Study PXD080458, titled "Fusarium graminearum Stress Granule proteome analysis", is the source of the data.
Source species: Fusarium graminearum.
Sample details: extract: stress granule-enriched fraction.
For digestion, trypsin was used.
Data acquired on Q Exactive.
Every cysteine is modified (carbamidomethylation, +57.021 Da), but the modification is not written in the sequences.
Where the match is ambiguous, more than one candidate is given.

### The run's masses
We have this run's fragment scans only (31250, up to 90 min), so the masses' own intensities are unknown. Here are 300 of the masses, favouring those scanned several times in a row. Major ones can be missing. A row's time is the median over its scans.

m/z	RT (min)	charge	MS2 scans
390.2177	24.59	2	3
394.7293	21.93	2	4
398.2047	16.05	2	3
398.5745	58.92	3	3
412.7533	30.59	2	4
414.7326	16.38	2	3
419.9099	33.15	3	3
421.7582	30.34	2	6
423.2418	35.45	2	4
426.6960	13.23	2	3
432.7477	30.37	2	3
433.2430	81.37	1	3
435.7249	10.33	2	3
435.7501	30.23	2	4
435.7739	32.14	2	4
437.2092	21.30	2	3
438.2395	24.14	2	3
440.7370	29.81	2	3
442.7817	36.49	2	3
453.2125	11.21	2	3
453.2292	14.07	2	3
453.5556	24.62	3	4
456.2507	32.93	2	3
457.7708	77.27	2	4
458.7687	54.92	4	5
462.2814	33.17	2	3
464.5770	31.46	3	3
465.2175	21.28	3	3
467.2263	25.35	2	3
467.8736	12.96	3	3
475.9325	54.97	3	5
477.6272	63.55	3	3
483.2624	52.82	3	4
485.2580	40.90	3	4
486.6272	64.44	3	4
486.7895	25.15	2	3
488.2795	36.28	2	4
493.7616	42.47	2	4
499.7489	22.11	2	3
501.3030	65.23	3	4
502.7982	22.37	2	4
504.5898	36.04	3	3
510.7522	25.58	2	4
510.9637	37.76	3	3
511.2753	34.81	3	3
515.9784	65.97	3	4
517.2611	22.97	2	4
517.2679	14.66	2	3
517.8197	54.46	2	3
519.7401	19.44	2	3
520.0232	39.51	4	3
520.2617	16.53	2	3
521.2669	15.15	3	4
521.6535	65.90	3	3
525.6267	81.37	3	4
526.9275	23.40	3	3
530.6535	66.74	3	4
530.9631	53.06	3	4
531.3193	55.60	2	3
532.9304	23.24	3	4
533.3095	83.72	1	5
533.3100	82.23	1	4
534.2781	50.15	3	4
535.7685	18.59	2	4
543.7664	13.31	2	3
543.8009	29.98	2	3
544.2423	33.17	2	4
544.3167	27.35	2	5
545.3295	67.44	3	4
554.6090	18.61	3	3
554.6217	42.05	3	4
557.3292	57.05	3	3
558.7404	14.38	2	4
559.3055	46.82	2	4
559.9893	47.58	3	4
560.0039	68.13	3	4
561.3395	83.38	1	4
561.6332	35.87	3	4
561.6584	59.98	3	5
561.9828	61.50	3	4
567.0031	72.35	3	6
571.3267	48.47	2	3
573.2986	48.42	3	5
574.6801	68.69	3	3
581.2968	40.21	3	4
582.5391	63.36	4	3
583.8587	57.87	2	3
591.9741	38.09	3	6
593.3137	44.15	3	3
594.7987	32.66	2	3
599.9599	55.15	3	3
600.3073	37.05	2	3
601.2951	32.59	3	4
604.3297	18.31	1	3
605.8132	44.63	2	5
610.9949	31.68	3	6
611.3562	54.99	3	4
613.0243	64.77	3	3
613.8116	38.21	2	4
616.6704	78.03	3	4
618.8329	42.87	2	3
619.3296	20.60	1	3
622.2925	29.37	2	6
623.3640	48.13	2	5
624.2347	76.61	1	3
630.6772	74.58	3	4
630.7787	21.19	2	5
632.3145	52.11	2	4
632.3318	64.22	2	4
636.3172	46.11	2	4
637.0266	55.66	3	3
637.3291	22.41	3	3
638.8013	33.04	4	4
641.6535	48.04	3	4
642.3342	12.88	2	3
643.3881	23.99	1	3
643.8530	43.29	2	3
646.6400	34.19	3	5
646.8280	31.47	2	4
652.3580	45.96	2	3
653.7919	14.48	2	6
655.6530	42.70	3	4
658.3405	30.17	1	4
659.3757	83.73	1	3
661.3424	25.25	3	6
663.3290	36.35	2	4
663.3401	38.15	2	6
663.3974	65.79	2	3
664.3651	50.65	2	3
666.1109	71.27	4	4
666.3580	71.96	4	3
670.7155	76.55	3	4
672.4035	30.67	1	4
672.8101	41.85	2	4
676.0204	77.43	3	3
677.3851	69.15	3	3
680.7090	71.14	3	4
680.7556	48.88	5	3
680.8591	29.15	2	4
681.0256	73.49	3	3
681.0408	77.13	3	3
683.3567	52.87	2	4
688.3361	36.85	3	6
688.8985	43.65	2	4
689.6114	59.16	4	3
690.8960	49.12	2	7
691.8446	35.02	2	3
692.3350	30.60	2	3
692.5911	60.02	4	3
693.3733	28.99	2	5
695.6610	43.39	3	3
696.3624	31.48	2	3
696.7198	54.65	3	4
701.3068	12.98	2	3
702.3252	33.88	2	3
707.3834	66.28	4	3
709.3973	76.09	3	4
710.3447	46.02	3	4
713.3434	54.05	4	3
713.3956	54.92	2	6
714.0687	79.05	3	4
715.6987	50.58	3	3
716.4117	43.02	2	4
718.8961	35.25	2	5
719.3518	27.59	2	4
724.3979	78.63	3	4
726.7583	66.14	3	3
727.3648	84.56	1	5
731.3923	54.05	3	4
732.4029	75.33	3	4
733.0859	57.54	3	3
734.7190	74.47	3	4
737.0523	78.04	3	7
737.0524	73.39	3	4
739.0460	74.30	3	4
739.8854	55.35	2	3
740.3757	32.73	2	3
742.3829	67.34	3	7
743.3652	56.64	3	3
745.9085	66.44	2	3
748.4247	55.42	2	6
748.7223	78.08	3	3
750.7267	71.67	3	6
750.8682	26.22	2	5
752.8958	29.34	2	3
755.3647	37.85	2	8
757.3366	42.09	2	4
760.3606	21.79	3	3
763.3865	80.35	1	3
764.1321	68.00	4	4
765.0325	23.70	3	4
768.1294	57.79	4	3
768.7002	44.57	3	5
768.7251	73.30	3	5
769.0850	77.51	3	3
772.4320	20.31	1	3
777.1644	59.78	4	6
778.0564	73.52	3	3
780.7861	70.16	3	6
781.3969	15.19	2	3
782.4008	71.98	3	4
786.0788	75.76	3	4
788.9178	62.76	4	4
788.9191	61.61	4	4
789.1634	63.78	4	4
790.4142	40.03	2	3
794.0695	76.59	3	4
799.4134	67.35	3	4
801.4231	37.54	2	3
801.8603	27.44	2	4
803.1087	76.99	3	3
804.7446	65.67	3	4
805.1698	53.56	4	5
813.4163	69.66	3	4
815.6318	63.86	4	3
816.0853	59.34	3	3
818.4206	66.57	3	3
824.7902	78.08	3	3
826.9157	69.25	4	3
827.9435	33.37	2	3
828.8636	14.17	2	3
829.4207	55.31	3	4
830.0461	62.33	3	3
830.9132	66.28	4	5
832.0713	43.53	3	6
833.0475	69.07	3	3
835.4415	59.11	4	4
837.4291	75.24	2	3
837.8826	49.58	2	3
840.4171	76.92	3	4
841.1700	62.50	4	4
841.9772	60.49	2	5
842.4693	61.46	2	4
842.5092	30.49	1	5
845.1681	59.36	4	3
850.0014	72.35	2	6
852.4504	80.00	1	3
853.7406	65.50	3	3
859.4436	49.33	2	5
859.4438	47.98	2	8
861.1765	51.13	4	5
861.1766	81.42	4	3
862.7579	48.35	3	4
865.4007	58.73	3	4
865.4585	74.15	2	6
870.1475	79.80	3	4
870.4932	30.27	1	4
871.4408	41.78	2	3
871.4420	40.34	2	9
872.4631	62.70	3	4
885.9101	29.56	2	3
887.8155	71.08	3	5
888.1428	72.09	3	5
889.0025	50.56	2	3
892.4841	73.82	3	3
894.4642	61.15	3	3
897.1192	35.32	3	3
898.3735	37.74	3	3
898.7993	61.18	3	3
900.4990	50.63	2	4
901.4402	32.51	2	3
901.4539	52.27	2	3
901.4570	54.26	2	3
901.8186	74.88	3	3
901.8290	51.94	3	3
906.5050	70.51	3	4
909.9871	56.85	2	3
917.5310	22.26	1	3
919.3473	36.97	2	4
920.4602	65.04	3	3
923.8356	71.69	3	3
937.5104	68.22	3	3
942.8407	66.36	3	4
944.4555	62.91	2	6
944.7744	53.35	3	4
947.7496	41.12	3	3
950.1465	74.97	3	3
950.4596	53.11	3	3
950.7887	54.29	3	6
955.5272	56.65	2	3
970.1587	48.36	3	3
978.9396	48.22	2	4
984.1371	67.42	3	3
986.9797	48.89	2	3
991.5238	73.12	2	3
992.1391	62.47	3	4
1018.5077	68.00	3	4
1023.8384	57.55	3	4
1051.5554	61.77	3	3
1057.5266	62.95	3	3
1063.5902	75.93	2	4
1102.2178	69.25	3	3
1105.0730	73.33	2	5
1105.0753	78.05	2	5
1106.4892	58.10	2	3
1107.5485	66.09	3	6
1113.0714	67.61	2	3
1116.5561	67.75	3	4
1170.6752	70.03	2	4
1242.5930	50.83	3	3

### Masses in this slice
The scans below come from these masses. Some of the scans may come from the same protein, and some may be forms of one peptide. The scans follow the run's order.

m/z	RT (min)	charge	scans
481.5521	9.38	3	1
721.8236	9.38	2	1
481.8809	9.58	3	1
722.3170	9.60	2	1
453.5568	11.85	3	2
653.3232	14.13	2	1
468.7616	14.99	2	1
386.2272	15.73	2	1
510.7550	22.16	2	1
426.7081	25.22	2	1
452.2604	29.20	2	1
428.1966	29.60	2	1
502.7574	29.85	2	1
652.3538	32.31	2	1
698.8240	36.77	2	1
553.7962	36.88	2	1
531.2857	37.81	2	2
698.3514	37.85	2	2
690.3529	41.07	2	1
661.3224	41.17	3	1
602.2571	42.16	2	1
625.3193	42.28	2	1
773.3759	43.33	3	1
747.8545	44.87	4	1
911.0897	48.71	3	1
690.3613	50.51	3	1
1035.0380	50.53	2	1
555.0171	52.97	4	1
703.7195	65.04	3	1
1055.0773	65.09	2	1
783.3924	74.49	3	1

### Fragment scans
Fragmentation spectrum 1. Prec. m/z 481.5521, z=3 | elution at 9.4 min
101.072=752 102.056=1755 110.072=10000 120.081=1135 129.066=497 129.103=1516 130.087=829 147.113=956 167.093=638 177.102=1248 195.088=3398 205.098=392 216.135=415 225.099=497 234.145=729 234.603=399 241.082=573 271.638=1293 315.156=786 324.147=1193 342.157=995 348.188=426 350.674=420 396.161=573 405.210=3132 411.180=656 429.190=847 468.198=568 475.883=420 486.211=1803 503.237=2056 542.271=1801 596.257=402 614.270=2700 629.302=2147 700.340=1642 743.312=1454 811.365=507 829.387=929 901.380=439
Annotated peaks: 101.072: Imm-Q, 102.056: Imm-E, 110.072: Imm-H, 120.081: Imm-F, 129.103: y1-H2O, 130.087: y1-NH3, 147.113: y1, 167.093: a2, 177.102: internal GF-CO, 195.088: b2, 205.098: internal GF, 216.135: y2-H2O, 225.099: internal SH, 234.145: y2, 234.603: b5-H2O^2, 271.638: y5^2, 315.156: y6^2, 324.147: b3-H2O, 342.157: b3, 348.188: y3, 350.674: y7^2, 396.161: internal SHGN, 405.210: y4, 411.180: b4-H2O, 429.190: b4, 468.198: b5-H2O, 475.883: precursor-NH3^3, 486.211: b5, 542.271: y5, 596.257: b6-H2O, 614.270: b6, 629.302: y6, 700.340: y7, 743.312: b7, 811.365: y8-H2O, 829.387: y8, 901.380: b9
Peptide matches: {"HGFSGQEASHGNSK": "firm, 99%"}
Protein: Large ribosomal subunit protein uL3m (FUG_LOCUS289766, A0A4E9DEJ0, Gibberella zeae)

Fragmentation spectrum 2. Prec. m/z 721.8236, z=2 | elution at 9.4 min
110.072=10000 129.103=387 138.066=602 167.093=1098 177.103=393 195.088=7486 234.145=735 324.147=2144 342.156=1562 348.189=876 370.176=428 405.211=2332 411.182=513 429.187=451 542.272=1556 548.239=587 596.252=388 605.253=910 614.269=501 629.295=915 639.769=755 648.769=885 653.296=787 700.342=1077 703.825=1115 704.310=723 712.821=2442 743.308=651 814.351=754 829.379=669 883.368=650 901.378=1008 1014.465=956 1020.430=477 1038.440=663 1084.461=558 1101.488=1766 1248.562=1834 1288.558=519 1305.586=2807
The same neutral mass as scan 1, at another charge and at about the same time. Recurring here: that scan's b9, y2, y3, y4, y5, y6, y7 and y8.
Annotated peaks: 110.072: Imm-H, 129.103: y1-H2O, 167.093: a2, 195.088: b2, 234.145: y2, 324.147: b3-H2O, 342.156: b3, 348.189: y3, 405.211: y4, 411.182: b4-H2O, 429.187: b4, 542.272: y5, 548.239: b11^2, 596.252: b6-H2O, 605.253: b12^2, 614.269: b6, 629.295: y6, 639.769: b13-H2O^2, 648.769: b13^2, 653.296: y13^2, 700.342: y7, 712.821: precursor-H2O^2, 743.308: b7, 814.351: b8, 829.379: y8, 883.368: b9-H2O, 901.378: b9, 1014.465: y10, 1020.430: b10-H2O, 1038.440: b10, 1084.461: y11-NH3, 1101.488: y11, 1248.562: y12, 1288.558: y13-NH3, 1305.586: y13
Peptide matches: {"HGFSGQEASHGNSK": "firm, 99%"}
Protein: Large ribosomal subunit protein uL3m (FUG_LOCUS289766, A0A4E9DEJ0, Gibberella zeae)

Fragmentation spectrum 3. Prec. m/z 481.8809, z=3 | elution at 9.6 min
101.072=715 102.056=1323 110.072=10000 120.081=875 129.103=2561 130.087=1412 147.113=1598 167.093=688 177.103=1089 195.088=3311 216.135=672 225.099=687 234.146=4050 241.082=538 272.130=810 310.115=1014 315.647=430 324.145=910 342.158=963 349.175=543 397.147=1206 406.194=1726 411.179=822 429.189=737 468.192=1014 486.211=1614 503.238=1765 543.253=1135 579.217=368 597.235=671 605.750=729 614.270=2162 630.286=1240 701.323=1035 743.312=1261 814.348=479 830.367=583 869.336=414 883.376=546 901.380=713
Relative to scan 1, this peptide measures about 0.99 Da heavier. Recurring here: scan 1's b3, b4, b5, b6, b7, b9, y1 and y2. Shifted by that mass, divided by the ion's charge: that scan's y3 to 349.175, y4 to 406.194, y5 to 543.253, y5^2 to 272.130, y6 to 630.286.
Annotated peaks: 101.072: Imm-Q, 102.056: Imm-E, 110.072: Imm-H, 120.081: Imm-F, 129.103: y1-H2O, 130.087: y1-NH3, 147.113: y1, 167.093: a2, 195.088: b2, 216.135: y2-H2O, 225.099: internal SH, 234.146: y2, 272.130: y5^2, 310.115: internal HGN(deam), 315.647: y6^2, 324.145: b3-H2O, 342.158: b3, 349.175: y3, 397.147: internal SHGN(deam), 406.194: y4, 411.179: b4-H2O, 429.189: b4, 486.211: b5, 543.253: y5, 605.750: b12^2, 614.270: b6, 630.286: y6, 701.323: y7, 743.312: b7, 814.348: b8, 830.367: y8, 883.376: b9-H2O, 901.380: b9
Peptide matches: {"HGFSGQEASHGN(deam)SK": "firm, 99%"}
Protein: Large ribosomal subunit protein uL3m (FUG_LOCUS289766, A0A4E9DEJ0, Gibberella zeae)

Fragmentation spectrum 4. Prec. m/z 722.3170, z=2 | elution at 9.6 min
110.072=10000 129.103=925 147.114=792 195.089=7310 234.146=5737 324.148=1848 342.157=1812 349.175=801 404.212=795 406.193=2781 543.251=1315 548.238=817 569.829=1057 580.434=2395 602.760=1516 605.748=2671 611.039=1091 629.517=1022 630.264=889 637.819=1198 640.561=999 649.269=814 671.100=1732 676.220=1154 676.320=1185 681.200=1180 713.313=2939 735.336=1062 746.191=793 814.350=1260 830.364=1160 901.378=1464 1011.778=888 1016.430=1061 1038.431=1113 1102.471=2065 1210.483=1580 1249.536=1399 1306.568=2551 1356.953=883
The same neutral mass as scan 3, in a different charge state and at about the same time. Recurring here: scan 3's b9, b12^2, y1, y2, y3, y4, y5 and y8.
Annotated peaks: 110.072: Imm-H, 129.103: y1-H2O, 147.114: y1, 195.089: b2, 234.146: y2, 324.148: b3-H2O, 342.157: b3, 349.175: y3, 406.193: y4, 543.251: y5, 548.238: b11^2, 605.748: b12^2, 649.269: b13^2, 713.313: precursor-H2O^2, 814.350: b8, 830.364: y8, 901.378: b9, 1038.431: b10, 1102.471: y11, 1210.483: b12, 1249.536: y12, 1306.568: y13
Peptide matches: {"HGFSGQEASHGN(deam)SK": "firm, 99%"}
Protein: Large ribosomal subunit protein uL3m (FUG_LOCUS289766, A0A4E9DEJ0, Gibberella zeae)

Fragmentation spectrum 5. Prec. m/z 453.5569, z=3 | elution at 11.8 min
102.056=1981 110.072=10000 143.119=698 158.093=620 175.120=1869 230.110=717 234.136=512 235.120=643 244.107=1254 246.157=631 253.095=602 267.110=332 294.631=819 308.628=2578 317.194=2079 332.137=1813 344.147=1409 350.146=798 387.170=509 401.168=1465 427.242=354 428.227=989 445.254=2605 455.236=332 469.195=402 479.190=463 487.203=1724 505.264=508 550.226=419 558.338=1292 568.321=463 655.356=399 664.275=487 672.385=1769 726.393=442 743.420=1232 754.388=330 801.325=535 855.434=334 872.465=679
Annotated peaks: 102.056: Imm-E, 110.072: Imm-H, 158.093: y1-NH3, 175.120: y1, 235.120: b2, 244.107: b4^2, 246.157: y2, 253.095: internal DH, 267.110: internal HE, 308.628: b5^2, 317.194: y3, 332.137: b3-H2O, 344.147: b6^2, 350.146: b3, 401.168: b7^2, 427.242: y4-H2O, 428.227: y4-NH3, 445.254: y4, 469.195: b4-H2O, 479.190: internal PDHE, 487.203: b4, 505.264: y9^2, 550.226: internal PDHEA, 558.338: y5, 655.356: y6-NH3, 664.275: internal PDHEAN, 672.385: y6, 726.393: y7-NH3, 743.420: y7, 801.325: b7, 855.434: y8-NH3, 872.465: y8
Peptide matches: {"HPDHEANLQAAR": "firm, 99%"}
Protein: Large ribosomal subunit protein uL3m (FUG_LOCUS289766, A0A4E9DEJ0, Gibberella zeae)

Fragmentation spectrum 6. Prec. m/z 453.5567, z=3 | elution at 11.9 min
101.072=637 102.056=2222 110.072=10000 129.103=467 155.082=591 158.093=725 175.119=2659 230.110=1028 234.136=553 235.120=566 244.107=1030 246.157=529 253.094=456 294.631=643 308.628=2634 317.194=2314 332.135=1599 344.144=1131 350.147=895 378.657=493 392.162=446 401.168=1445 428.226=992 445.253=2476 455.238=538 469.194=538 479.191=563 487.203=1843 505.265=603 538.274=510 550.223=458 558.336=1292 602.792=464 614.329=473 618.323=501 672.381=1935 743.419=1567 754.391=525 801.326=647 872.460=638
The same precursor as scan 5 and at about the same time. The peaks in common include that scan's y2, y3, y4, y5, y6, y7, y8 and y9^2.
Annotated peaks: 101.072: Imm-Q, 102.056: Imm-E, 110.072: Imm-H, 158.093: y1-NH3, 175.119: y1, 235.120: b2, 244.107: b4^2, 246.157: y2, 253.094: internal DH, 308.628: b5^2, 317.194: y3, 332.135: b3-H2O, 344.144: b6^2, 350.147: b3, 392.162: b7-H2O^2, 401.168: b7^2, 428.226: y4-NH3, 445.253: y4, 469.194: b4-H2O, 479.191: internal PDHE, 487.203: b4, 505.265: y9^2, 550.223: internal PDHEA, 558.336: y5, 602.792: y11-NH3^2, 672.381: y6, 743.419: y7, 801.326: b7, 872.460: y8
Peptide matches: {"HPDHEANLQAAR": "firm, 99%"}
Protein: Large ribosomal subunit protein uL3m (FUG_LOCUS289766, A0A4E9DEJ0, Gibberella zeae)

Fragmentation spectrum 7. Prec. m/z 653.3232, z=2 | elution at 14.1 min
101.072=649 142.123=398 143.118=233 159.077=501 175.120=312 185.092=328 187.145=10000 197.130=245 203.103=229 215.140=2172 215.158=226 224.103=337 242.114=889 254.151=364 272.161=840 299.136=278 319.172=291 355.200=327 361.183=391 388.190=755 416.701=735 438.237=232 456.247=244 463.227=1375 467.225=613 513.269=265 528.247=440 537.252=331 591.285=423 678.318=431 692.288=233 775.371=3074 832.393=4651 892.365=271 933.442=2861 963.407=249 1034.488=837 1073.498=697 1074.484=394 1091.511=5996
Annotated peaks: 101.072: Imm-Q, 159.077: internal GT, 175.120: y1, 185.092: internal PS, 187.145: a2, 197.130: b2-H2O, 203.103: internal TT, 215.140: b2, 224.103: internal GPS-H2O, 242.114: internal GPS, 254.151: b3-H2O, 272.161: b3, 319.172: y3, 355.200: b4-H2O, 388.190: y8^2, 416.701: y9^2, 456.247: b5-H2O, 463.227: y5, 467.225: y10^2, 513.269: b6-H2O, 537.252: y12-H2O^2, 591.285: y6, 678.318: y7, 775.371: y8, 832.393: y9, 933.442: y10, 1034.488: y11, 1073.498: y12-H2O, 1074.484: y12-NH3, 1091.511: y12
Peptide matches: {"TIGTTGPSQGSGSR": "firm, 99%"}
Protein: Large ribosomal subunit protein uL3m (FUG_LOCUS289766, A0A4E9DEJ0, Gibberella zeae)
Probable second peptide in the scan: LTEAAETDDGER (2+, m/z 653.79): 361.183: y3, 692.288: y6, 892.365: y8, 963.407: y9

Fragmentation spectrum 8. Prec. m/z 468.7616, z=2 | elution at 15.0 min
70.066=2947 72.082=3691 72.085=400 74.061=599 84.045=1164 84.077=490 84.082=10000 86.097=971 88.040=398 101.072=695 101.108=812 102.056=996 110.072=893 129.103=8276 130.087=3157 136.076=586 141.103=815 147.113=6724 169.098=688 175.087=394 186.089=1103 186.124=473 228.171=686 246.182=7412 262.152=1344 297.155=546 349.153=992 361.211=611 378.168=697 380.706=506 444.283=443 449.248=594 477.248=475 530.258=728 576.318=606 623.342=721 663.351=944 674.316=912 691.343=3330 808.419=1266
Annotated peaks: 72.082: Imm-V, 84.045: Imm-Q-NH3, 84.082: Imm-K-NH3, 88.040: Imm-D, 101.072: Imm-Q, 101.108: a1, 129.103: y1-H2O, 130.087: y1-NH3, 136.076: Imm-Y, 147.113: y1, 169.098: b2-NH3, 186.089: internal GQ, 186.124: b2, 228.171: y2-H2O, 246.182: y2, 297.155: b3-NH3, 349.153: internal GQY, 361.211: y3, 378.168: internal YVD, 477.248: b4, 576.318: b5, 623.342: y5, 663.351: a6, 674.316: b6-NH3, 691.343: b6, 808.419: y7
Peptide matches: {"KGQYVDVK": "firm, 99%"}
Protein: Large ribosomal subunit protein uL3m (FUG_LOCUS289766, A0A4E9DEJ0, Gibberella zeae)

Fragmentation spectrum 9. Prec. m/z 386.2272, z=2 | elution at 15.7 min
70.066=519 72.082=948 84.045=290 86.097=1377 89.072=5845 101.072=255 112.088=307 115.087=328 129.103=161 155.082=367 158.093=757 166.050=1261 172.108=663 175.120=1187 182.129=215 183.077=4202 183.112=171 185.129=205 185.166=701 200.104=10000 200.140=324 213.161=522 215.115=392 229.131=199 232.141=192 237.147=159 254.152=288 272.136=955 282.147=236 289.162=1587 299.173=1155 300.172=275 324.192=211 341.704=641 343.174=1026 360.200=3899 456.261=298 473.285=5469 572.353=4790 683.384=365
Annotated peaks: 72.082: Imm-V, 84.045: Imm-Q-NH3, 86.097: Imm-L/I, 101.072: Imm-Q, 112.088: Imm-R-NH3, 158.093: y1-NH3, 172.108: a2, 175.120: y1, 183.077: b2-NH3, 185.129: internal LA, 185.166: internal VL-CO, 200.104: b2, 213.161: internal VL, 215.115: y2-NH3, 232.141: y2, 237.147: y5^2, 272.136: y3-NH3, 282.147: b3-NH3, 289.162: y3, 299.173: b3, 343.174: y4-NH3, 360.200: y4, 456.261: y5-NH3, 473.285: y5, 572.353: y6, 683.384: y7-NH3
Peptide matches: {"AQVLAGGR": "firm, 99%"}
Protein: Succinate--CoA ligase [ADP-forming] subunit beta, mitochondrial (FUG_LOCUS562353, A0A2H3HG16, Gibberella zeae)

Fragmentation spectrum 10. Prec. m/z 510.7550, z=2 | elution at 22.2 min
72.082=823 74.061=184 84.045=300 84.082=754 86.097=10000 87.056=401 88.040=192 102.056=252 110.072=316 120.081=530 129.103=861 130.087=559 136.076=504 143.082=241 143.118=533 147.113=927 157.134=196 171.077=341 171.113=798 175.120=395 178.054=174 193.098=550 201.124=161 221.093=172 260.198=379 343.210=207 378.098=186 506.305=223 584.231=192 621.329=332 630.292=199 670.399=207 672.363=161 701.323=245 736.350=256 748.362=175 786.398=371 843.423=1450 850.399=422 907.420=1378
Annotated peaks: 72.082: Imm-V, 84.082: Imm-K-NH3, 86.097: Imm-L/I, 87.056: Imm-N, 88.040: Imm-D, 129.103: y1-H2O, 130.087: y1-NH3, 143.118: a2, 147.113: y1, 171.113: b2, 260.198: y2, 378.098: internal DDM(ox), 506.305: y4, 621.329: y5, 672.363: y6-CH4SO, 736.350: y6, 786.398: y7-CH4SO, 843.423: y8-CH4SO, 850.399: y7, 907.420: y8
Peptide matches: {"IGNDDM(ox)VIK": "firm, 99%"}
Protein: Succinate--CoA ligase [ADP-forming] subunit beta, mitochondrial (FUG_LOCUS562353, A0A2H3HG16, Gibberella zeae)

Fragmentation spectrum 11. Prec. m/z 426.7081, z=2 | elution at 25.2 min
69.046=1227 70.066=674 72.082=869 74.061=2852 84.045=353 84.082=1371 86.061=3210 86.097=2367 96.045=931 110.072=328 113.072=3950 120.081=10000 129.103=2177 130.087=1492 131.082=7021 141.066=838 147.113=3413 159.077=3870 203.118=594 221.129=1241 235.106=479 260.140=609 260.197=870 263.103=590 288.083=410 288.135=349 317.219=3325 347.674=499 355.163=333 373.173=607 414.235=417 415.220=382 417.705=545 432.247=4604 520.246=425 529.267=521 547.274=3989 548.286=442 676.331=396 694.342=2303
Annotated peaks: 74.061: Imm-T, 84.082: Imm-K-NH3, 86.097: Imm-L/I, 120.081: Imm-F, 129.103: y1-H2O, 130.087: y1-NH3, 131.082: a2, 141.066: b2-H2O, 147.113: y1, 159.077: b2, 235.106: internal FD-CO, 260.197: y2, 263.103: internal FD, 288.083: internal DN(deam)G, 288.135: b3-H2O, 317.219: y3, 347.674: y6^2, 414.235: y4-H2O, 415.220: y4-NH3, 417.705: precursor-H2O^2, 432.247: y4, 529.267: y5-H2O, 547.274: y5, 676.331: y6-H2O, 694.342: y6
Peptide matches: {"GTFDN(deam)GLK": "firm, 99%"}
Protein: Succinate--CoA ligase [ADP-forming] subunit beta, mitochondrial (FUG_LOCUS562353, A0A2H3HG16, Gibberella zeae)

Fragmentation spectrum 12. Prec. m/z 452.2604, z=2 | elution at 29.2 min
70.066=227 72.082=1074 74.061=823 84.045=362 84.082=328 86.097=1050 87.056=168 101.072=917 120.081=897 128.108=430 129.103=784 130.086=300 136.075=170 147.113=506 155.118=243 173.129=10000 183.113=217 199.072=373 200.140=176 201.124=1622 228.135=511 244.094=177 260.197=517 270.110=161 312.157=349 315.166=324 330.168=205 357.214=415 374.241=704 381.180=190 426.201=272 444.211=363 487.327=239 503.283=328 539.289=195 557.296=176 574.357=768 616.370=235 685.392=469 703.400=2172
Annotated peaks: 72.082: Imm-V, 74.061: a1, 84.045: Imm-E-H2O, 84.082: Imm-K-NH3, 86.097: Imm-L/I, 87.056: Imm-N, 129.103: y1-H2O, 130.086: y1-NH3, 147.113: y1, 173.129: a2, 183.113: b2-H2O, 200.140: internal LN-CO, 201.124: b2, 228.135: internal LN, 260.197: y2, 312.157: b3-H2O, 315.166: internal SLN, 330.168: b3, 357.214: y3-NH3, 374.241: y3, 444.211: internal ESLN, 487.327: y4, 574.357: y5, 685.392: y6-H2O, 703.400: y6
Peptide matches: {"TVESLNLK": "firm, 99%"}
Protein: Succinate--CoA ligase [ADP-forming] subunit beta, mitochondrial (FUG_LOCUS562353, A0A2H3HG16, Gibberella zeae)

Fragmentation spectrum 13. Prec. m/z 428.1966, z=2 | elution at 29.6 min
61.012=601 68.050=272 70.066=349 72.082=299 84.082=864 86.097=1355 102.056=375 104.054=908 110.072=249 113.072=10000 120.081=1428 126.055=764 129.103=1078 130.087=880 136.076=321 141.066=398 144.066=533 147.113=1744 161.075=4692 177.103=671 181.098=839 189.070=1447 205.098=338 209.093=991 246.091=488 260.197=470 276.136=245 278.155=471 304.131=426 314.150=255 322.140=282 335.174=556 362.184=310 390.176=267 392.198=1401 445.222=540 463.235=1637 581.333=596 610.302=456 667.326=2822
Annotated peaks: 84.082: Imm-K-NH3, 104.054: Imm-M, 120.081: Imm-F, 129.103: y1-H2O, 130.087: y1-NH3, 147.113: y1, 161.075: a2, 177.103: internal GF-CO, 189.070: b2, 205.098: internal GF, 246.091: b3, 276.136: internal GFA, 278.155: y2, 335.174: y3, 392.198: y4, 463.235: y5, 610.302: y6, 667.326: y7
Peptide matches: {"GMGFAGGMK": "firm, 99%"}
Protein: Large ribosomal subunit protein uL3m (FUG_LOCUS289766, A0A4E9DEJ0, Gibberella zeae)

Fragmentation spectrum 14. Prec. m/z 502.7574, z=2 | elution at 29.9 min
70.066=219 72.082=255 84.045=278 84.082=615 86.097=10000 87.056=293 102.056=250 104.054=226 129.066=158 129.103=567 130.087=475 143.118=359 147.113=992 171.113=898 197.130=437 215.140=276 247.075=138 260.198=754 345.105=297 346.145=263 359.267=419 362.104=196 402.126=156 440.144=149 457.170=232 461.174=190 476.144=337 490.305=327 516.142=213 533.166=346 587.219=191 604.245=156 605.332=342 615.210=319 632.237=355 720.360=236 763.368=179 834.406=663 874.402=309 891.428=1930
Compared with scan 10, the neutral mass is about 16.00 Da lighter. Shared peaks include scan 10's b2, y1 and y2. Shifted by that mass: scan 10's y4 to 490.305, y5 to 605.332, y6 to 720.360, y7 to 834.406, y8 to 891.428.
Annotated peaks: 72.082: Imm-V, 84.082: Imm-K-NH3, 86.097: Imm-L/I, 87.056: Imm-N, 104.054: Imm-M, 129.103: y1-H2O, 130.087: y1-NH3, 143.118: a2, 147.113: y1, 171.113: b2, 247.075: internal DM, 260.198: y2, 345.105: internal NDD, 346.145: internal DMV, 359.267: y3, 362.104: internal DDM, 402.126: internal GNDD, 461.174: internal DDMV, 476.144: internal NDDM, 490.305: y4, 605.332: y5, 720.360: y6, 834.406: y7, 874.402: y8-NH3, 891.428: y8
Peptide matches: {"IGNDDMVIK": "firm, 99%"}
Protein: Succinate--CoA ligase [ADP-forming] subunit beta, mitochondrial (FUG_LOCUS562353, A0A2H3HG16, Gibberella zeae)

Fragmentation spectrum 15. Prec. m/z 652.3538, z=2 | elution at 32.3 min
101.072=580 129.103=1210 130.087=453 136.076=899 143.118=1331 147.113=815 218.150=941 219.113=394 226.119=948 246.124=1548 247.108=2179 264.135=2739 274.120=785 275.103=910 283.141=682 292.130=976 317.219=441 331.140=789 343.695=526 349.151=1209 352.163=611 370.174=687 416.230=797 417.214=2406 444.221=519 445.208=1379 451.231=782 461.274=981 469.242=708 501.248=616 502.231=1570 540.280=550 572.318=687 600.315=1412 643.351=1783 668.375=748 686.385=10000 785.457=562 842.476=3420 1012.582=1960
Annotated peaks: 101.072: a1, 129.103: y1-H2O, 130.087: y1-NH3, 136.076: Imm-Y, 147.113: y1, 218.150: y2, 226.119: internal PQ, 264.135: a2, 274.120: b2-H2O, 275.103: b2-NH3, 283.141: internal PQG, 292.130: b2, 317.219: y3, 331.140: b3-H2O, 343.695: y7^2, 349.151: b3, 370.174: internal PQGS, 444.221: b4-H2O, 445.208: b4-NH3, 461.274: y5, 469.242: internal PQGSV, 501.248: b5-H2O, 502.231: b5-NH3, 540.280: internal PQGSVA, 600.315: b6-H2O, 643.351: precursor-H2O^2, 668.375: y7-H2O, 686.385: y7, 785.457: y8, 842.476: y9, 1012.582: y11
Peptide matches: {"QYGIGVPQGSVAK": "firm, 99%"}
Protein: Succinate--CoA ligase [ADP-forming] subunit beta, mitochondrial (FUG_LOCUS562353, A0A2H3HG16, Gibberella zeae)

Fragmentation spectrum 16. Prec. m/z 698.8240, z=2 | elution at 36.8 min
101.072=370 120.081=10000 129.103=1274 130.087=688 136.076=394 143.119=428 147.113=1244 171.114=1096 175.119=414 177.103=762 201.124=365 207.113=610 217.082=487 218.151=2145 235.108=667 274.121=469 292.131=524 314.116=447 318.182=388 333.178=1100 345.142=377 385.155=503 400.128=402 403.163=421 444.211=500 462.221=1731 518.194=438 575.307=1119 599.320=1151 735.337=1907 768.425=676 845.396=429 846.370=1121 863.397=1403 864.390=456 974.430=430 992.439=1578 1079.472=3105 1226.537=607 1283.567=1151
Annotated peaks: 101.072: Imm-Q, 120.081: Imm-F, 129.103: y1-H2O, 130.087: y1-NH3, 143.119: a2, 147.113: y1, 171.114: b2, 201.124: y2-NH3, 207.113: internal FS-CO, 217.082: internal SE, 218.151: y2, 235.108: internal FS, 274.121: internal CI, 292.131: internal GFS, 318.182: b3, 333.178: y3, 345.142: internal SEQ, 385.155: internal CIE-H2O, 403.163: internal CIE, 444.211: y4-H2O, 462.221: y4, 518.194: internal CIED, 575.307: y5, 735.337: y6, 846.370: y7-NH3, 863.397: y7, 974.430: y8-H2O, 992.439: y8, 1079.472: y9, 1226.537: y10, 1283.567: y11
Peptide matches: {"LGFSEQCIEDAK": "firm, 99%"}
Protein: Succinate--CoA ligase [ADP-forming] subunit beta, mitochondrial (FUG_LOCUS562353, A0A2H3HG16, Gibberella zeae)

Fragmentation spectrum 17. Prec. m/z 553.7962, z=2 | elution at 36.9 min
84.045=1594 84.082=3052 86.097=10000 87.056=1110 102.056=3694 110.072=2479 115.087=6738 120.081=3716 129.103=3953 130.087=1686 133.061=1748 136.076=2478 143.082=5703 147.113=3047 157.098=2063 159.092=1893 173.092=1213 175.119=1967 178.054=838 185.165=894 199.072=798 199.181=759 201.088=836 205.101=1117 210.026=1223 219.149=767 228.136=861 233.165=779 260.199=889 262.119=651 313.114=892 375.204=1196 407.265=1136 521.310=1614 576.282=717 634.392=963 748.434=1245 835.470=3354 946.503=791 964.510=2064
Annotated peaks: 84.045: Imm-E-H2O, 84.082: Imm-K-NH3, 86.097: Imm-L/I, 87.056: Imm-N, 102.056: Imm-E, 115.087: a2, 120.081: Imm-F, 129.103: y1-H2O, 130.087: y1-NH3, 143.082: b2, 147.113: y1, 173.092: internal AE-CO, 201.088: internal AE, 228.136: internal NL, 260.199: y2, 262.119: internal NF, 375.204: internal LNF, 407.265: y3, 521.310: y4, 634.392: y5, 748.434: y6, 835.470: y7, 946.503: y8-H2O, 964.510: y8
Peptide matches: {"AAESNLNFIK": "firm, 99%"}
Protein: Succinate--CoA ligase [ADP-forming] subunit beta, mitochondrial (FUG_LOCUS562353, A0A2H3HG16, Gibberella zeae)

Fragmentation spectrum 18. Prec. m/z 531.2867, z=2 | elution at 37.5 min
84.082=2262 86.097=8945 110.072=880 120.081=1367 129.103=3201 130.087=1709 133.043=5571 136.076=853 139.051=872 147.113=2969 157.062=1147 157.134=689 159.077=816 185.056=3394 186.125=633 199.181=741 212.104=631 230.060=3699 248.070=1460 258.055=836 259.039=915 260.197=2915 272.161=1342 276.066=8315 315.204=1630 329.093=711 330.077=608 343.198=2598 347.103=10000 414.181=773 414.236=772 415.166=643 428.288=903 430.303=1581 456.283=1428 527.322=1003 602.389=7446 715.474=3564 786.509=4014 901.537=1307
Annotated peaks: 84.082: Imm-K-NH3, 86.097: Imm-L/I, 129.103: y1-H2O, 130.087: y1-NH3, 133.043: a1, 147.113: y1, 159.077: internal TG, 248.070: a2, 258.055: b2-H2O, 260.197: y2, 272.161: internal TGL, 276.066: b2, 329.093: b3-H2O, 343.198: internal IATG, 347.103: b3, 430.303: y4, 602.389: y6, 715.474: y7, 786.509: y8, 901.537: y9
Peptide matches: {"CDAIATGLIK": "firm, 99%"}
Protein: Succinate--CoA ligase [ADP-forming] subunit beta, mitochondrial (FUG_LOCUS562353, A0A2H3HG16, Gibberella zeae)

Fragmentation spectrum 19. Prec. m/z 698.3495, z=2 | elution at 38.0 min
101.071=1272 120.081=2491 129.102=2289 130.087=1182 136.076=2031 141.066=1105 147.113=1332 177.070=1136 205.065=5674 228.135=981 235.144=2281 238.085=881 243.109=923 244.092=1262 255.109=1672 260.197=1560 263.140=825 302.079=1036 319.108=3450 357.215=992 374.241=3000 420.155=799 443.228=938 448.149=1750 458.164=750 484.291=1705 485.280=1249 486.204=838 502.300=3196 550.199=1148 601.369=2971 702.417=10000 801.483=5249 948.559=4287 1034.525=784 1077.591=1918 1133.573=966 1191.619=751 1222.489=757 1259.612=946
Annotated peaks: 101.071: Imm-Q, 120.081: Imm-F, 129.102: y1-H2O, 130.087: y1-NH3, 141.066: b2-CH4SO, 147.113: y1, 177.070: a2, 205.065: b2, 228.135: internal VQ, 243.109: internal QN, 244.092: internal NE, 255.109: b3-CH4SO, 260.197: y2, 302.079: b3-NH3, 319.108: b3, 357.215: y3-NH3, 374.241: y3, 420.155: a4, 443.228: internal TVQN, 448.149: b4, 484.291: y4-H2O, 502.300: y4, 601.369: y5, 702.417: y6, 801.483: y7, 948.559: y8, 1077.591: y9
Peptide matches: {"M(ox)GNEFVTVQNLK": "firm, 99%"}
Protein: Large ribosomal subunit protein uL3m (FUG_LOCUS289766, A0A4E9DEJ0, Gibberella zeae)

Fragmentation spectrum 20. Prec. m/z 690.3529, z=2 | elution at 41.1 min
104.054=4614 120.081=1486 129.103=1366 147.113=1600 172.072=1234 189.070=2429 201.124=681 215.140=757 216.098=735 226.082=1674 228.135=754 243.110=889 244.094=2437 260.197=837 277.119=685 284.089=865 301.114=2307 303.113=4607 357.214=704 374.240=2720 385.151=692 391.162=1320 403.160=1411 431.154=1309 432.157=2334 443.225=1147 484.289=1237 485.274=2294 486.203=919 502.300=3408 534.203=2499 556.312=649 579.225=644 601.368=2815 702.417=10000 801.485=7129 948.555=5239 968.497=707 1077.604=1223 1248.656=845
Compared with scan 19, this peptide measures about 15.99 Da lighter. Recurring here: scan 19's y2, y3, y4, y5, y6, y7, y8 and y9. Moved by the same mass: scan 19's b2 to 189.070, b3 to 303.113, b4 to 432.157.
Annotated peaks: 104.054: Imm-M, 120.081: Imm-F, 129.103: y1-H2O, 147.113: y1, 172.072: internal GN, 189.070: b2, 201.124: internal VT, 216.098: internal NE-CO, 226.082: internal NE-H2O, 228.135: internal VQ, 243.110: internal QN, 244.094: internal NE, 260.197: y2, 277.119: internal EF, 301.114: internal GNE, 303.113: b3, 357.214: y3-NH3, 374.240: y3, 391.162: internal NEF, 432.157: b4, 443.225: internal TVQN, 484.289: y4-H2O, 485.274: y4-NH3, 502.300: y4, 579.225: b5, 601.368: y5, 702.417: y6, 801.485: y7, 948.555: y8, 1077.604: y9, 1248.656: y11
Peptide matches: {"MGNEFVTVQNLK": "firm, 99%"}
Protein: Large ribosomal subunit protein uL3m (FUG_LOCUS289766, A0A4E9DEJ0, Gibberella zeae)

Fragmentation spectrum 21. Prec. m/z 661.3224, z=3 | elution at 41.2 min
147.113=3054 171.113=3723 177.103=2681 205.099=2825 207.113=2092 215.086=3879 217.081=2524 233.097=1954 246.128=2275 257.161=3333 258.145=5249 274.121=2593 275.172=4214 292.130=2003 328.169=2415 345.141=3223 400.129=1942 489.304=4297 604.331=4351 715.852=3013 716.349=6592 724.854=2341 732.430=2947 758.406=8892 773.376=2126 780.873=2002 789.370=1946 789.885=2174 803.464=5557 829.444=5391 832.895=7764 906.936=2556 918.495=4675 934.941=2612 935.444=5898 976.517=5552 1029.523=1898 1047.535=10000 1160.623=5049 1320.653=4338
Relative to scan 16, the neutral mass is about 585.31 Da heavier. Shared peaks include scan 16's b2 and y1. Moved by the same mass: scan 16's y2 to 803.464 (y7 here), y3 to 918.495 (y8 here), y4 to 1047.535 (y9 here), y5 to 1160.623 (y10 here), y6 to 1320.653 (y11 here).
Annotated peaks: 147.113: y1, 171.113: b2, 177.103: internal GF-CO, 205.099: internal GF, 217.081: internal SE, 246.128: internal CI-CO, 257.161: y2-H2O, 258.145: y2-NH3, 274.121: internal CI, 275.172: y2, 292.130: internal GFS, 345.141: internal SEQ, 489.304: y4, 604.331: y5, 715.852: y12-H2O^2, 716.349: y12-NH3^2, 724.854: y12^2, 732.430: y6, 780.873: y13-NH3^2, 803.464: y7, 832.895: y14^2, 918.495: y8, 934.941: y16^2, 1029.523: y9-H2O, 1047.535: y9, 1160.623: y10, 1320.653: y11
Peptide matches: {"LGFSEQCIEDAKDTIQK": "firm, 99%"}
Protein: Succinate--CoA ligase [ADP-forming] subunit beta, mitochondrial (FUG_LOCUS562353, A0A2H3HG16, Gibberella zeae)

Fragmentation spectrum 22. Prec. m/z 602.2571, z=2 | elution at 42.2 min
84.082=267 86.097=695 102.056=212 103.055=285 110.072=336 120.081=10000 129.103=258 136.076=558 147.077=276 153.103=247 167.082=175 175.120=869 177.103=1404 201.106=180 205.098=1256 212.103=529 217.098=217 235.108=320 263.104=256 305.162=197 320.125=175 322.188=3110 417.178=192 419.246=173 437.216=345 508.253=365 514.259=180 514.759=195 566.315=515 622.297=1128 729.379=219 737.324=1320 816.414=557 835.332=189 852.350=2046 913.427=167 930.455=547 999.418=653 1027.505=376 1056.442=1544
Annotated peaks: 120.081: Imm-F, 175.120: y1, 177.103: a2, 205.098: b2, 235.108: internal FD-CO, 263.104: internal FD, 305.162: y2-NH3, 320.125: internal GFD, 322.188: y2, 437.216: y3, 508.253: y4, 622.297: y5, 737.324: y6, 835.332: y7-NH3, 852.350: y7, 999.418: y8, 1056.442: y9
Peptide matches: {"FGFDDNADFR": "firm, 99%"}
Protein: Succinate--CoA ligase [ADP-forming] subunit beta, mitochondrial (FUG_LOCUS562353, A0A2H3HG16, Gibberella zeae)

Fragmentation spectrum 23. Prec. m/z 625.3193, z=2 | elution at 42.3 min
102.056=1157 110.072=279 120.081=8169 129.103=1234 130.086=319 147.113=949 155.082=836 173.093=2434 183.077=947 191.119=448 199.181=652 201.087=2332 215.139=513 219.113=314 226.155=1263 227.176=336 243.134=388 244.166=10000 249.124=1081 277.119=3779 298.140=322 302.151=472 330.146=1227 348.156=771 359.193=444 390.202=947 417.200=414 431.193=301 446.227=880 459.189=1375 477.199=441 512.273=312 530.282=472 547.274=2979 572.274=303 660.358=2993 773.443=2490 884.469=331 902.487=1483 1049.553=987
Annotated peaks: 102.056: a1, 120.081: Imm-F, 129.103: y1-H2O, 130.086: y1-NH3, 147.113: y1, 173.093: a2, 183.077: b2-H2O, 191.119: internal AF-CO, 199.181: internal LI-CO, 201.087: b2, 215.139: internal IT, 219.113: internal AF, 226.155: y2-H2O, 227.176: internal LI, 243.134: internal EL, 244.166: y2, 249.124: internal FE-CO, 277.119: internal FE, 330.146: b3-H2O, 348.156: b3, 359.193: y3, 390.202: internal FEL, 417.200: internal ITSD, 446.227: y4, 459.189: b4-H2O, 477.199: b4, 547.274: y5, 572.274: b5-H2O, 660.358: y6, 773.443: y7, 884.469: y8-H2O, 902.487: y8, 1049.553: y9
Peptide matches: {"EAFELITSDPK": "firm, 99%"}
Protein: Succinate--CoA ligase [ADP-forming] subunit beta, mitochondrial (FUG_LOCUS562353, A0A2H3HG16, Gibberella zeae)

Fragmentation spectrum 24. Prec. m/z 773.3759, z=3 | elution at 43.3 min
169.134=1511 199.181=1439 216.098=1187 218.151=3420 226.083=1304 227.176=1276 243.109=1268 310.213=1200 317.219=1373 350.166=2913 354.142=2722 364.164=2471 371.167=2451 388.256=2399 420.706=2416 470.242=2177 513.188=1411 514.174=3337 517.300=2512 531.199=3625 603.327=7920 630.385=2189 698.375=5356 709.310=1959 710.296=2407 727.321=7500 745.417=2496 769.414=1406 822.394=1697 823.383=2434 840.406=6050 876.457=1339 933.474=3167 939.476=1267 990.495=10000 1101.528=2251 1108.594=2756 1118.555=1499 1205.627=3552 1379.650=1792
Annotated peaks: 216.098: internal SQ, 218.151: y2, 226.083: b2-NH3, 243.109: b2, 310.213: internal PVI, 317.219: y3, 354.142: b3-NH3, 371.167: b3, 388.256: y4, 470.242: internal CPVI, 513.188: b4-H2O, 514.174: b4-NH3, 517.300: y5, 531.199: b4, 630.385: y6, 709.310: b6-H2O, 710.296: b6-NH3, 727.321: b6, 745.417: y7, 822.394: b7-H2O, 823.383: b7-NH3, 840.406: b7, 876.457: y8, 933.474: y9, 939.476: b8, 990.495: y10, 1101.528: y11-NH3, 1118.555: y11, 1379.650: y14
Peptide matches: {"QNQCPVIVSSSQGGMDIEAVAK": "firm, 99%"}
Protein: Succinate--CoA ligase [ADP-forming] subunit beta, mitochondrial (FUG_LOCUS562353, A0A2H3HG16, Gibberella zeae)

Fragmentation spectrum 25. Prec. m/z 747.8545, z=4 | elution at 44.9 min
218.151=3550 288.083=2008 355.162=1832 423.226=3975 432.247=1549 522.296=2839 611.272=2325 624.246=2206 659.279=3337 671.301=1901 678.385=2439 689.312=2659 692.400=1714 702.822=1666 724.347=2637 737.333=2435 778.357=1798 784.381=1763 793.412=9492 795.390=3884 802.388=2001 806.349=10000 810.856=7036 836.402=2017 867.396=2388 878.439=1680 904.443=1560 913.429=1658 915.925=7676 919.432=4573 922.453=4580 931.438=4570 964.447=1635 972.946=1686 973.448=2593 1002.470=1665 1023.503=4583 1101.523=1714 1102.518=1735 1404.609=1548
Annotated peaks: 218.151: y2, 355.162: b3-H2O, 624.246: y5, 671.301: b6-H2O, 689.312: b6, 702.822: y12^2, 737.333: y6, 784.381: b7-H2O, 802.388: b7, 810.856: y14^2, 836.402: y7, 867.396: y15^2, 913.429: b8-H2O, 915.925: y16^2, 931.438: b8, 972.946: y17^2, 973.448: y17^2 13C, 1101.523: y9, 1102.518: y9 13C
Peptide matches: {"EKDSTQIEINPLSETSDHQVLCMDAK": "firm, 99%"}
Protein: Succinate--CoA ligase [ADP-forming] subunit beta, mitochondrial (FUG_LOCUS562353, A0A2H3HG16, Gibberella zeae)

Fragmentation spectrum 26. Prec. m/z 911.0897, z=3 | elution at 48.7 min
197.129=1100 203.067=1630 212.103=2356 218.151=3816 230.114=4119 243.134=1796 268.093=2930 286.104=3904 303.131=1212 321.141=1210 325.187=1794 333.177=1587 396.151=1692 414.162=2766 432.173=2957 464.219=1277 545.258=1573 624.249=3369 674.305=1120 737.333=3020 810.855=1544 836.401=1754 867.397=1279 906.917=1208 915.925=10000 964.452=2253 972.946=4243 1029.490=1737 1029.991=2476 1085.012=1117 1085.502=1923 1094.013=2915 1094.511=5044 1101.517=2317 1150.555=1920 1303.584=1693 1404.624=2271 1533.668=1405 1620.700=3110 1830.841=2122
Against scan 25, this peptide measures about 257.14 Da lighter. Recurring here: scan 25's y5, y6, y7, y9, y14^2, y15^2, y16^2 and y17^2. Moved by the same mass: scan 25's b6 to 432.173 (b4 here), b7 to 545.258 (b5 here), b8 to 674.305 (b6 here).
Annotated peaks: 203.067: b2, 212.103: internal NP, 218.151: y2, 230.114: internal TQ, 243.134: internal IE, 286.104: b3-H2O, 325.187: internal INP, 333.177: y3, 414.162: b4-H2O, 432.173: b4, 464.219: y4, 545.258: b5, 624.249: y5, 674.305: b6, 737.333: y6, 810.855: y14^2, 836.401: y7, 867.397: y15^2, 906.917: y16-H2O^2, 915.925: y16^2, 964.452: y8, 972.946: y17^2, 1029.490: y18^2, 1029.991: y18^2 13C, 1085.012: y19-H2O^2, 1085.502: y19-NH3^2, 1094.013: y19^2, 1094.511: y19^2 13C, 1101.517: y9, 1150.555: y20^2, 1303.584: y11, 1404.624: y12, 1533.668: y13, 1620.700: y14, 1830.841: y16
Peptide matches: {"DSTQIEINPLSETSDHQVLCMDAK": "firm, 99%"}
Protein: Succinate--CoA ligase [ADP-forming] subunit beta, mitochondrial (FUG_LOCUS562353, A0A2H3HG16, Gibberella zeae)

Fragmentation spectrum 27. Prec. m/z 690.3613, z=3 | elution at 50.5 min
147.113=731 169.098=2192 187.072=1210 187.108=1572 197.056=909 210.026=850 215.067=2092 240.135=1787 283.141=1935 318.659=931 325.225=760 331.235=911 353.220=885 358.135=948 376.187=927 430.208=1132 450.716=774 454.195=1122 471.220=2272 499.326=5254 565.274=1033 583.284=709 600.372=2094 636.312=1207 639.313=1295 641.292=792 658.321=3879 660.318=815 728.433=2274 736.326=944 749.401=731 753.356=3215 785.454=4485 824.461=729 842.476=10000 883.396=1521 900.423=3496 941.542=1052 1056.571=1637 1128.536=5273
Annotated peaks: 147.113: y1, 169.098: internal PA, 240.135: internal PAA, 283.141: internal GQP, 331.235: y3, 353.220: internal PAAI, 358.135: internal N(deam)GGQ, 376.187: internal FLD, 430.208: internal PANF, 454.195: b5-NH3, 471.220: b5, 499.326: y5, 600.372: y6, 639.313: b7, 658.321: internal PANFLD, 728.433: y8, 736.326: b8-NH3, 753.356: b8, 785.454: y9, 824.461: y10-H2O, 842.476: y10, 883.396: b9-NH3, 900.423: b9, 941.542: y11, 1056.571: y12, 1128.536: b11
Peptide matches: {"LN(deam)GGQPANFLDVGGGATPAAIK": "good, 95%"}
Protein: Succinate--CoA ligase [ADP-forming] subunit beta, mitochondrial (FUG_LOCUS562353, A0A2H3HG16, Gibberella zeae)

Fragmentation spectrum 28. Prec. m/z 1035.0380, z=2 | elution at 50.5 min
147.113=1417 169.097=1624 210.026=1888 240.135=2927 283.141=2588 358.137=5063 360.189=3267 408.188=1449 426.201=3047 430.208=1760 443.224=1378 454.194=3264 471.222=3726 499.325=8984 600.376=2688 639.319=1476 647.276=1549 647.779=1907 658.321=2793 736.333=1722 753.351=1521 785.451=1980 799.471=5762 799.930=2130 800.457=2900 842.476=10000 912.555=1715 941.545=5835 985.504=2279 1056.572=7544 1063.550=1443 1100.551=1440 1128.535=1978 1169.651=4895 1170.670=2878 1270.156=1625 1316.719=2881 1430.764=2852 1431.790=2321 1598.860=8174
The same neutral mass as scan 27, at another charge and at about the same time. The peaks in common include scan 27's b11, y1, y5, y6, y9, y10, y11 and y12.
Annotated peaks: 147.113: y1, 169.097: internal PA, 240.135: internal PAA, 283.141: internal GQP, 358.137: internal N(deam)GGQ, 430.208: internal PANF, 443.224: a5, 454.194: b5-NH3, 471.222: b5, 499.325: y5, 600.376: y6, 639.319: b7, 658.321: internal PANFLD, 736.333: b8-NH3, 753.351: b8, 785.451: y9, 799.930: y17^2, 842.476: y10, 941.545: y11, 1056.572: y12, 1128.535: b11, 1169.651: y13, 1316.719: y14, 1430.764: y15, 1598.860: y17
Peptide matches: {"LN(deam)GGQPANFLDVGGGATPAAIK": "good, 95%"}
Protein: Succinate--CoA ligase [ADP-forming] subunit beta, mitochondrial (FUG_LOCUS562353, A0A2H3HG16, Gibberella zeae)

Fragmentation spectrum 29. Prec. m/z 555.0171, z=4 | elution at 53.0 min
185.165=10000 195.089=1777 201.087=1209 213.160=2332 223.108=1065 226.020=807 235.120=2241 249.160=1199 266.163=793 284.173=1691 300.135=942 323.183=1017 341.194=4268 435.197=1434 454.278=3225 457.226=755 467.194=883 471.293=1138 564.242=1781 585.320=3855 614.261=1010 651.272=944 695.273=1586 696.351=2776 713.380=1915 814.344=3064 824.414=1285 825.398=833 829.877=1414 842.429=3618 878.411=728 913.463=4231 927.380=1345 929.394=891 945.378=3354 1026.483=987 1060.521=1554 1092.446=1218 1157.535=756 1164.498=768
Annotated peaks: 185.165: a2, 195.089: internal GH, 201.087: internal EA, 213.160: b2, 235.120: internal PH, 266.163: y2-H2O, 284.173: y2, 323.183: y3-H2O, 341.194: y3, 435.197: internal PHEA, 454.278: y4, 457.226: y8^2, 564.242: internal PHEAE, 585.320: y5, 696.351: y6-NH3, 713.380: y6, 824.414: y7-H2O, 825.398: y7-NH3, 842.429: y7, 913.463: y8, 1026.483: b9, 1060.521: y9, 1157.535: b10
Peptide matches: {"VIYSPHEAEMFAEQMIGHK": "firm, 99%"}
Protein: Succinate--CoA ligase [ADP-forming] subunit beta, mitochondrial (FUG_LOCUS562353, A0A2H3HG16, Gibberella zeae)

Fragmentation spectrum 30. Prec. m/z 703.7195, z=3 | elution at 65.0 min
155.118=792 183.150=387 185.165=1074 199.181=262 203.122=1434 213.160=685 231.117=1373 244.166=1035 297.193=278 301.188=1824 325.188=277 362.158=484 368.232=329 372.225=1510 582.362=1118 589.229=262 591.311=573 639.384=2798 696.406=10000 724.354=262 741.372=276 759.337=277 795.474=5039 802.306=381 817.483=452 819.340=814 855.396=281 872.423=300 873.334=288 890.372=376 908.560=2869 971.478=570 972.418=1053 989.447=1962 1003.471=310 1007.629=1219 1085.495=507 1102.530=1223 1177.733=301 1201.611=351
Annotated peaks: 185.165: internal IV-CO, 203.122: a2, 213.160: internal IV, 231.117: b2, 244.166: y2, 301.188: y3, 325.188: internal GGPI, 362.158: b3, 372.225: y4, 582.362: y6, 639.384: y7, 696.406: y8, 795.474: y9, 802.306: b7-NH3, 819.340: b7, 908.560: y10, 972.418: b9-NH3, 989.447: b9, 1007.629: y11, 1085.495: b10-NH3, 1102.530: b10, 1177.733: y13
Peptide matches: {"VMMVDNELGIVLVGGPIAGPK": "firm, 99%"}
Protein: Large ribosomal subunit protein uL3m (FUG_LOCUS289766, A0A4E9DEJ0, Gibberella zeae)

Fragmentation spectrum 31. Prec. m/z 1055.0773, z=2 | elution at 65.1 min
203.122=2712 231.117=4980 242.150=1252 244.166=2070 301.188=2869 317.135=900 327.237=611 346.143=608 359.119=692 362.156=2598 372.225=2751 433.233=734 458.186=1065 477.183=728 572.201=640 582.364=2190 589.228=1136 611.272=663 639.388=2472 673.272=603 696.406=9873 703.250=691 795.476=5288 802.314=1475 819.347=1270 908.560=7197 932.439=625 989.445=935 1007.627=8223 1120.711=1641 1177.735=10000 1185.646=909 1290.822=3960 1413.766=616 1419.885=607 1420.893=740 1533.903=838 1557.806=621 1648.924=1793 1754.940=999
Same neutral mass as scan 30, in a different charge state and at about the same time. The peaks in common include scan 30's y4, y6, y7, y8, y9, y10, y11 and y13.
Annotated peaks: 203.122: a2, 231.117: b2, 242.150: internal IAG, 244.166: y2, 301.188: y3, 346.143: internal MVD, 359.119: internal DNE, 362.156: b3, 372.225: y4, 458.186: internal VDNE, 477.183: internal MMVD, 582.364: y6, 639.388: y7, 673.272: b6-NH3, 696.406: y8, 795.476: y9, 802.314: b7-NH3, 819.347: b7, 908.560: y10, 989.445: b9, 1007.627: y11, 1120.711: y12, 1177.735: y13, 1290.822: y14, 1533.903: y16, 1648.924: y17
Peptide matches: {"VMMVDNELGIVLVGGPIAGPK": "firm, 99%"}
Protein: Large ribosomal subunit protein uL3m (FUG_LOCUS289766, A0A4E9DEJ0, Gibberella zeae)

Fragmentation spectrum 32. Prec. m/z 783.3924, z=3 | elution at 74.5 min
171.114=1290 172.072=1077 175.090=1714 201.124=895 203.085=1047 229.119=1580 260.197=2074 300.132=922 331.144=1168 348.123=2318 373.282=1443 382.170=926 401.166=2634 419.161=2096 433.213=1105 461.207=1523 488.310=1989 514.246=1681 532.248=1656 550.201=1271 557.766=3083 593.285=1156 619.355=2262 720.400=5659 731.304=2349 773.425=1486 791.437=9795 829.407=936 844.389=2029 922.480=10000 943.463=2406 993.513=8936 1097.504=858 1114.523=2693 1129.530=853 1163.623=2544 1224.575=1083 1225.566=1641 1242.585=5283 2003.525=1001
Annotated peaks: 171.114: internal IG, 172.072: internal NG, 175.090: internal AM-CO, 201.124: a2, 203.085: internal AM, 229.119: b2, 260.197: y2, 300.132: internal NGAG, 331.144: internal IGC, 348.123: internal TMD, 373.282: y3, 401.166: b4, 419.161: internal ATMD, 461.207: internal TMDI, 488.310: y4, 619.355: y5, 720.400: y6, 731.304: b7, 773.425: y7-H2O, 791.437: y7, 844.389: b8, 922.480: y8, 943.463: b9, 993.513: y9, 1097.504: b11-NH3, 1114.523: b11, 1163.623: y11, 1224.575: b13-H2O, 1225.566: b13-NH3, 1242.585: b13
Peptide matches: {"LDGDIGCLVNGAGLAMATMDIIK": "firm, 99%"}
Protein: Succinate--CoA ligase [ADP-forming] subunit beta, mitochondrial (FUG_LOCUS562353, A0A2H3HG16, Gibberella zeae)

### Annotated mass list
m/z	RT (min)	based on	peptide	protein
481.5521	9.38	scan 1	HGFSGQEASHGNSK	Large ribosomal subunit protein uL3m (A0A4E9DEJ0)
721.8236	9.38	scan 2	HGFSGQEASHGNSK	Large ribosomal subunit protein uL3m (A0A4E9DEJ0)
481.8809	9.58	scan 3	HGFSGQEASHGN(deam)SK	Large ribosomal subunit protein uL3m (A0A4E9DEJ0)
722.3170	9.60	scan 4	HGFSGQEASHGN(deam)SK	Large ribosomal subunit protein uL3m (A0A4E9DEJ0)
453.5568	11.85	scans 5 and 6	HPDHEANLQAAR	Large ribosomal subunit protein uL3m (A0A4E9DEJ0)
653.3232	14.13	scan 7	TIGTTGPSQGSGSR	Large ribosomal subunit protein uL3m (A0A4E9DEJ0)
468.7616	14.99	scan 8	KGQYVDVK	Large ribosomal subunit protein uL3m (A0A4E9DEJ0)
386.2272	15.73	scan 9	AQVLAGGR	Succinate--CoA ligase [ADP-forming] subunit beta, mitochondrial (A0A2H3HG16)
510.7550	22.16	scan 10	IGNDDM(ox)VIK	Succinate--CoA ligase [ADP-forming] subunit beta, mitochondrial (A0A2H3HG16)
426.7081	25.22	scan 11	GTFDN(deam)GLK	Succinate--CoA ligase [ADP-forming] subunit beta, mitochondrial (A0A2H3HG16)
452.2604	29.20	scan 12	TVESLNLK	Succinate--CoA ligase [ADP-forming] subunit beta, mitochondrial (A0A2H3HG16)
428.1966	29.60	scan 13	GMGFAGGMK	Large ribosomal subunit protein uL3m (A0A4E9DEJ0)
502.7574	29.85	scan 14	IGNDDMVIK	Succinate--CoA ligase [ADP-forming] subunit beta, mitochondrial (A0A2H3HG16)
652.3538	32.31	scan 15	QYGIGVPQGSVAK	Succinate--CoA ligase [ADP-forming] subunit beta, mitochondrial (A0A2H3HG16)
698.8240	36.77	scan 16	LGFSEQCIEDAK	Succinate--CoA ligase [ADP-forming] subunit beta, mitochondrial (A0A2H3HG16)
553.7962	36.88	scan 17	AAESNLNFIK	Succinate--CoA ligase [ADP-forming] subunit beta, mitochondrial (A0A2H3HG16)
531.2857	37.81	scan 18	CDAIATGLIK	Succinate--CoA ligase [ADP-forming] subunit beta, mitochondrial (A0A2H3HG16)
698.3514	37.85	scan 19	M(ox)GNEFVTVQNLK	Large ribosomal subunit protein uL3m (A0A4E9DEJ0)
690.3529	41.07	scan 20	MGNEFVTVQNLK	Large ribosomal subunit protein uL3m (A0A4E9DEJ0)
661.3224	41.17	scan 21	LGFSEQCIEDAKDTIQK	Succinate--CoA ligase [ADP-forming] subunit beta, mitochondrial (A0A2H3HG16)
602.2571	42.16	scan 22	FGFDDNADFR	Succinate--CoA ligase [ADP-forming] subunit beta, mitochondrial (A0A2H3HG16)
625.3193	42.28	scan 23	EAFELITSDPK	Succinate--CoA ligase [ADP-forming] subunit beta, mitochondrial (A0A2H3HG16)
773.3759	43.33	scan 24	QNQCPVIVSSSQGGMDIEAVAK	Succinate--CoA ligase [ADP-forming] subunit beta, mitochondrial (A0A2H3HG16)
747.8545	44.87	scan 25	EKDSTQIEINPLSETSDHQVLCMDAK	Succinate--CoA ligase [ADP-forming] subunit beta, mitochondrial (A0A2H3HG16)
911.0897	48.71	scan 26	DSTQIEINPLSETSDHQVLCMDAK	Succinate--CoA ligase [ADP-forming] subunit beta, mitochondrial (A0A2H3HG16)
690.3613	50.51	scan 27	LN(deam)GGQPANFLDVGGGATPAAIK	Succinate--CoA ligase [ADP-forming] subunit beta, mitochondrial (A0A2H3HG16)
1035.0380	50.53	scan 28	LN(deam)GGQPANFLDVGGGATPAAIK	Succinate--CoA ligase [ADP-forming] subunit beta, mitochondrial (A0A2H3HG16)
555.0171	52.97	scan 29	VIYSPHEAEMFAEQMIGHK	Succinate--CoA ligase [ADP-forming] subunit beta, mitochondrial (A0A2H3HG16)
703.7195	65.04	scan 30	VMMVDNELGIVLVGGPIAGPK	Large ribosomal subunit protein uL3m (A0A4E9DEJ0)
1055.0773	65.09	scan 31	VMMVDNELGIVLVGGPIAGPK	Large ribosomal subunit protein uL3m (A0A4E9DEJ0)
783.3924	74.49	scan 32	LDGDIGCLVNGAGLAMATMDIIK	Succinate--CoA ligase [ADP-forming] subunit beta, mitochondrial (A0A2H3HG16)

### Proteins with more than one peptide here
- Scans 1, 2, 3, 4, 5, 6, 7, 8, 13, 19, 20, 30 and 31: 7 peptides of Large ribosomal subunit protein uL3m (FUG_LOCUS289766, A0A4E9DEJ0, Gibberella zeae). These scans cover residues 178-185, 190-198, 200-213, 217-230, 241-273 and 304-315 of its 332 residues.
- Scans 9, 10, 11, 12, 14, 15, 16, 17, 18, 21, 22, 23, 24, 25, 26, 27, 28, 29 and 32: 17 peptides of Succinate--CoA ligase [ADP-forming] subunit beta, mitochondrial (FUG_LOCUS562353, A0A2H3HG16, Gibberella zeae). These scans cover residues 48-60, 72-88, 91-98, 103-121, 158-179, 208-224, 231-266, 286-351 and 366-383 of its 445 residues.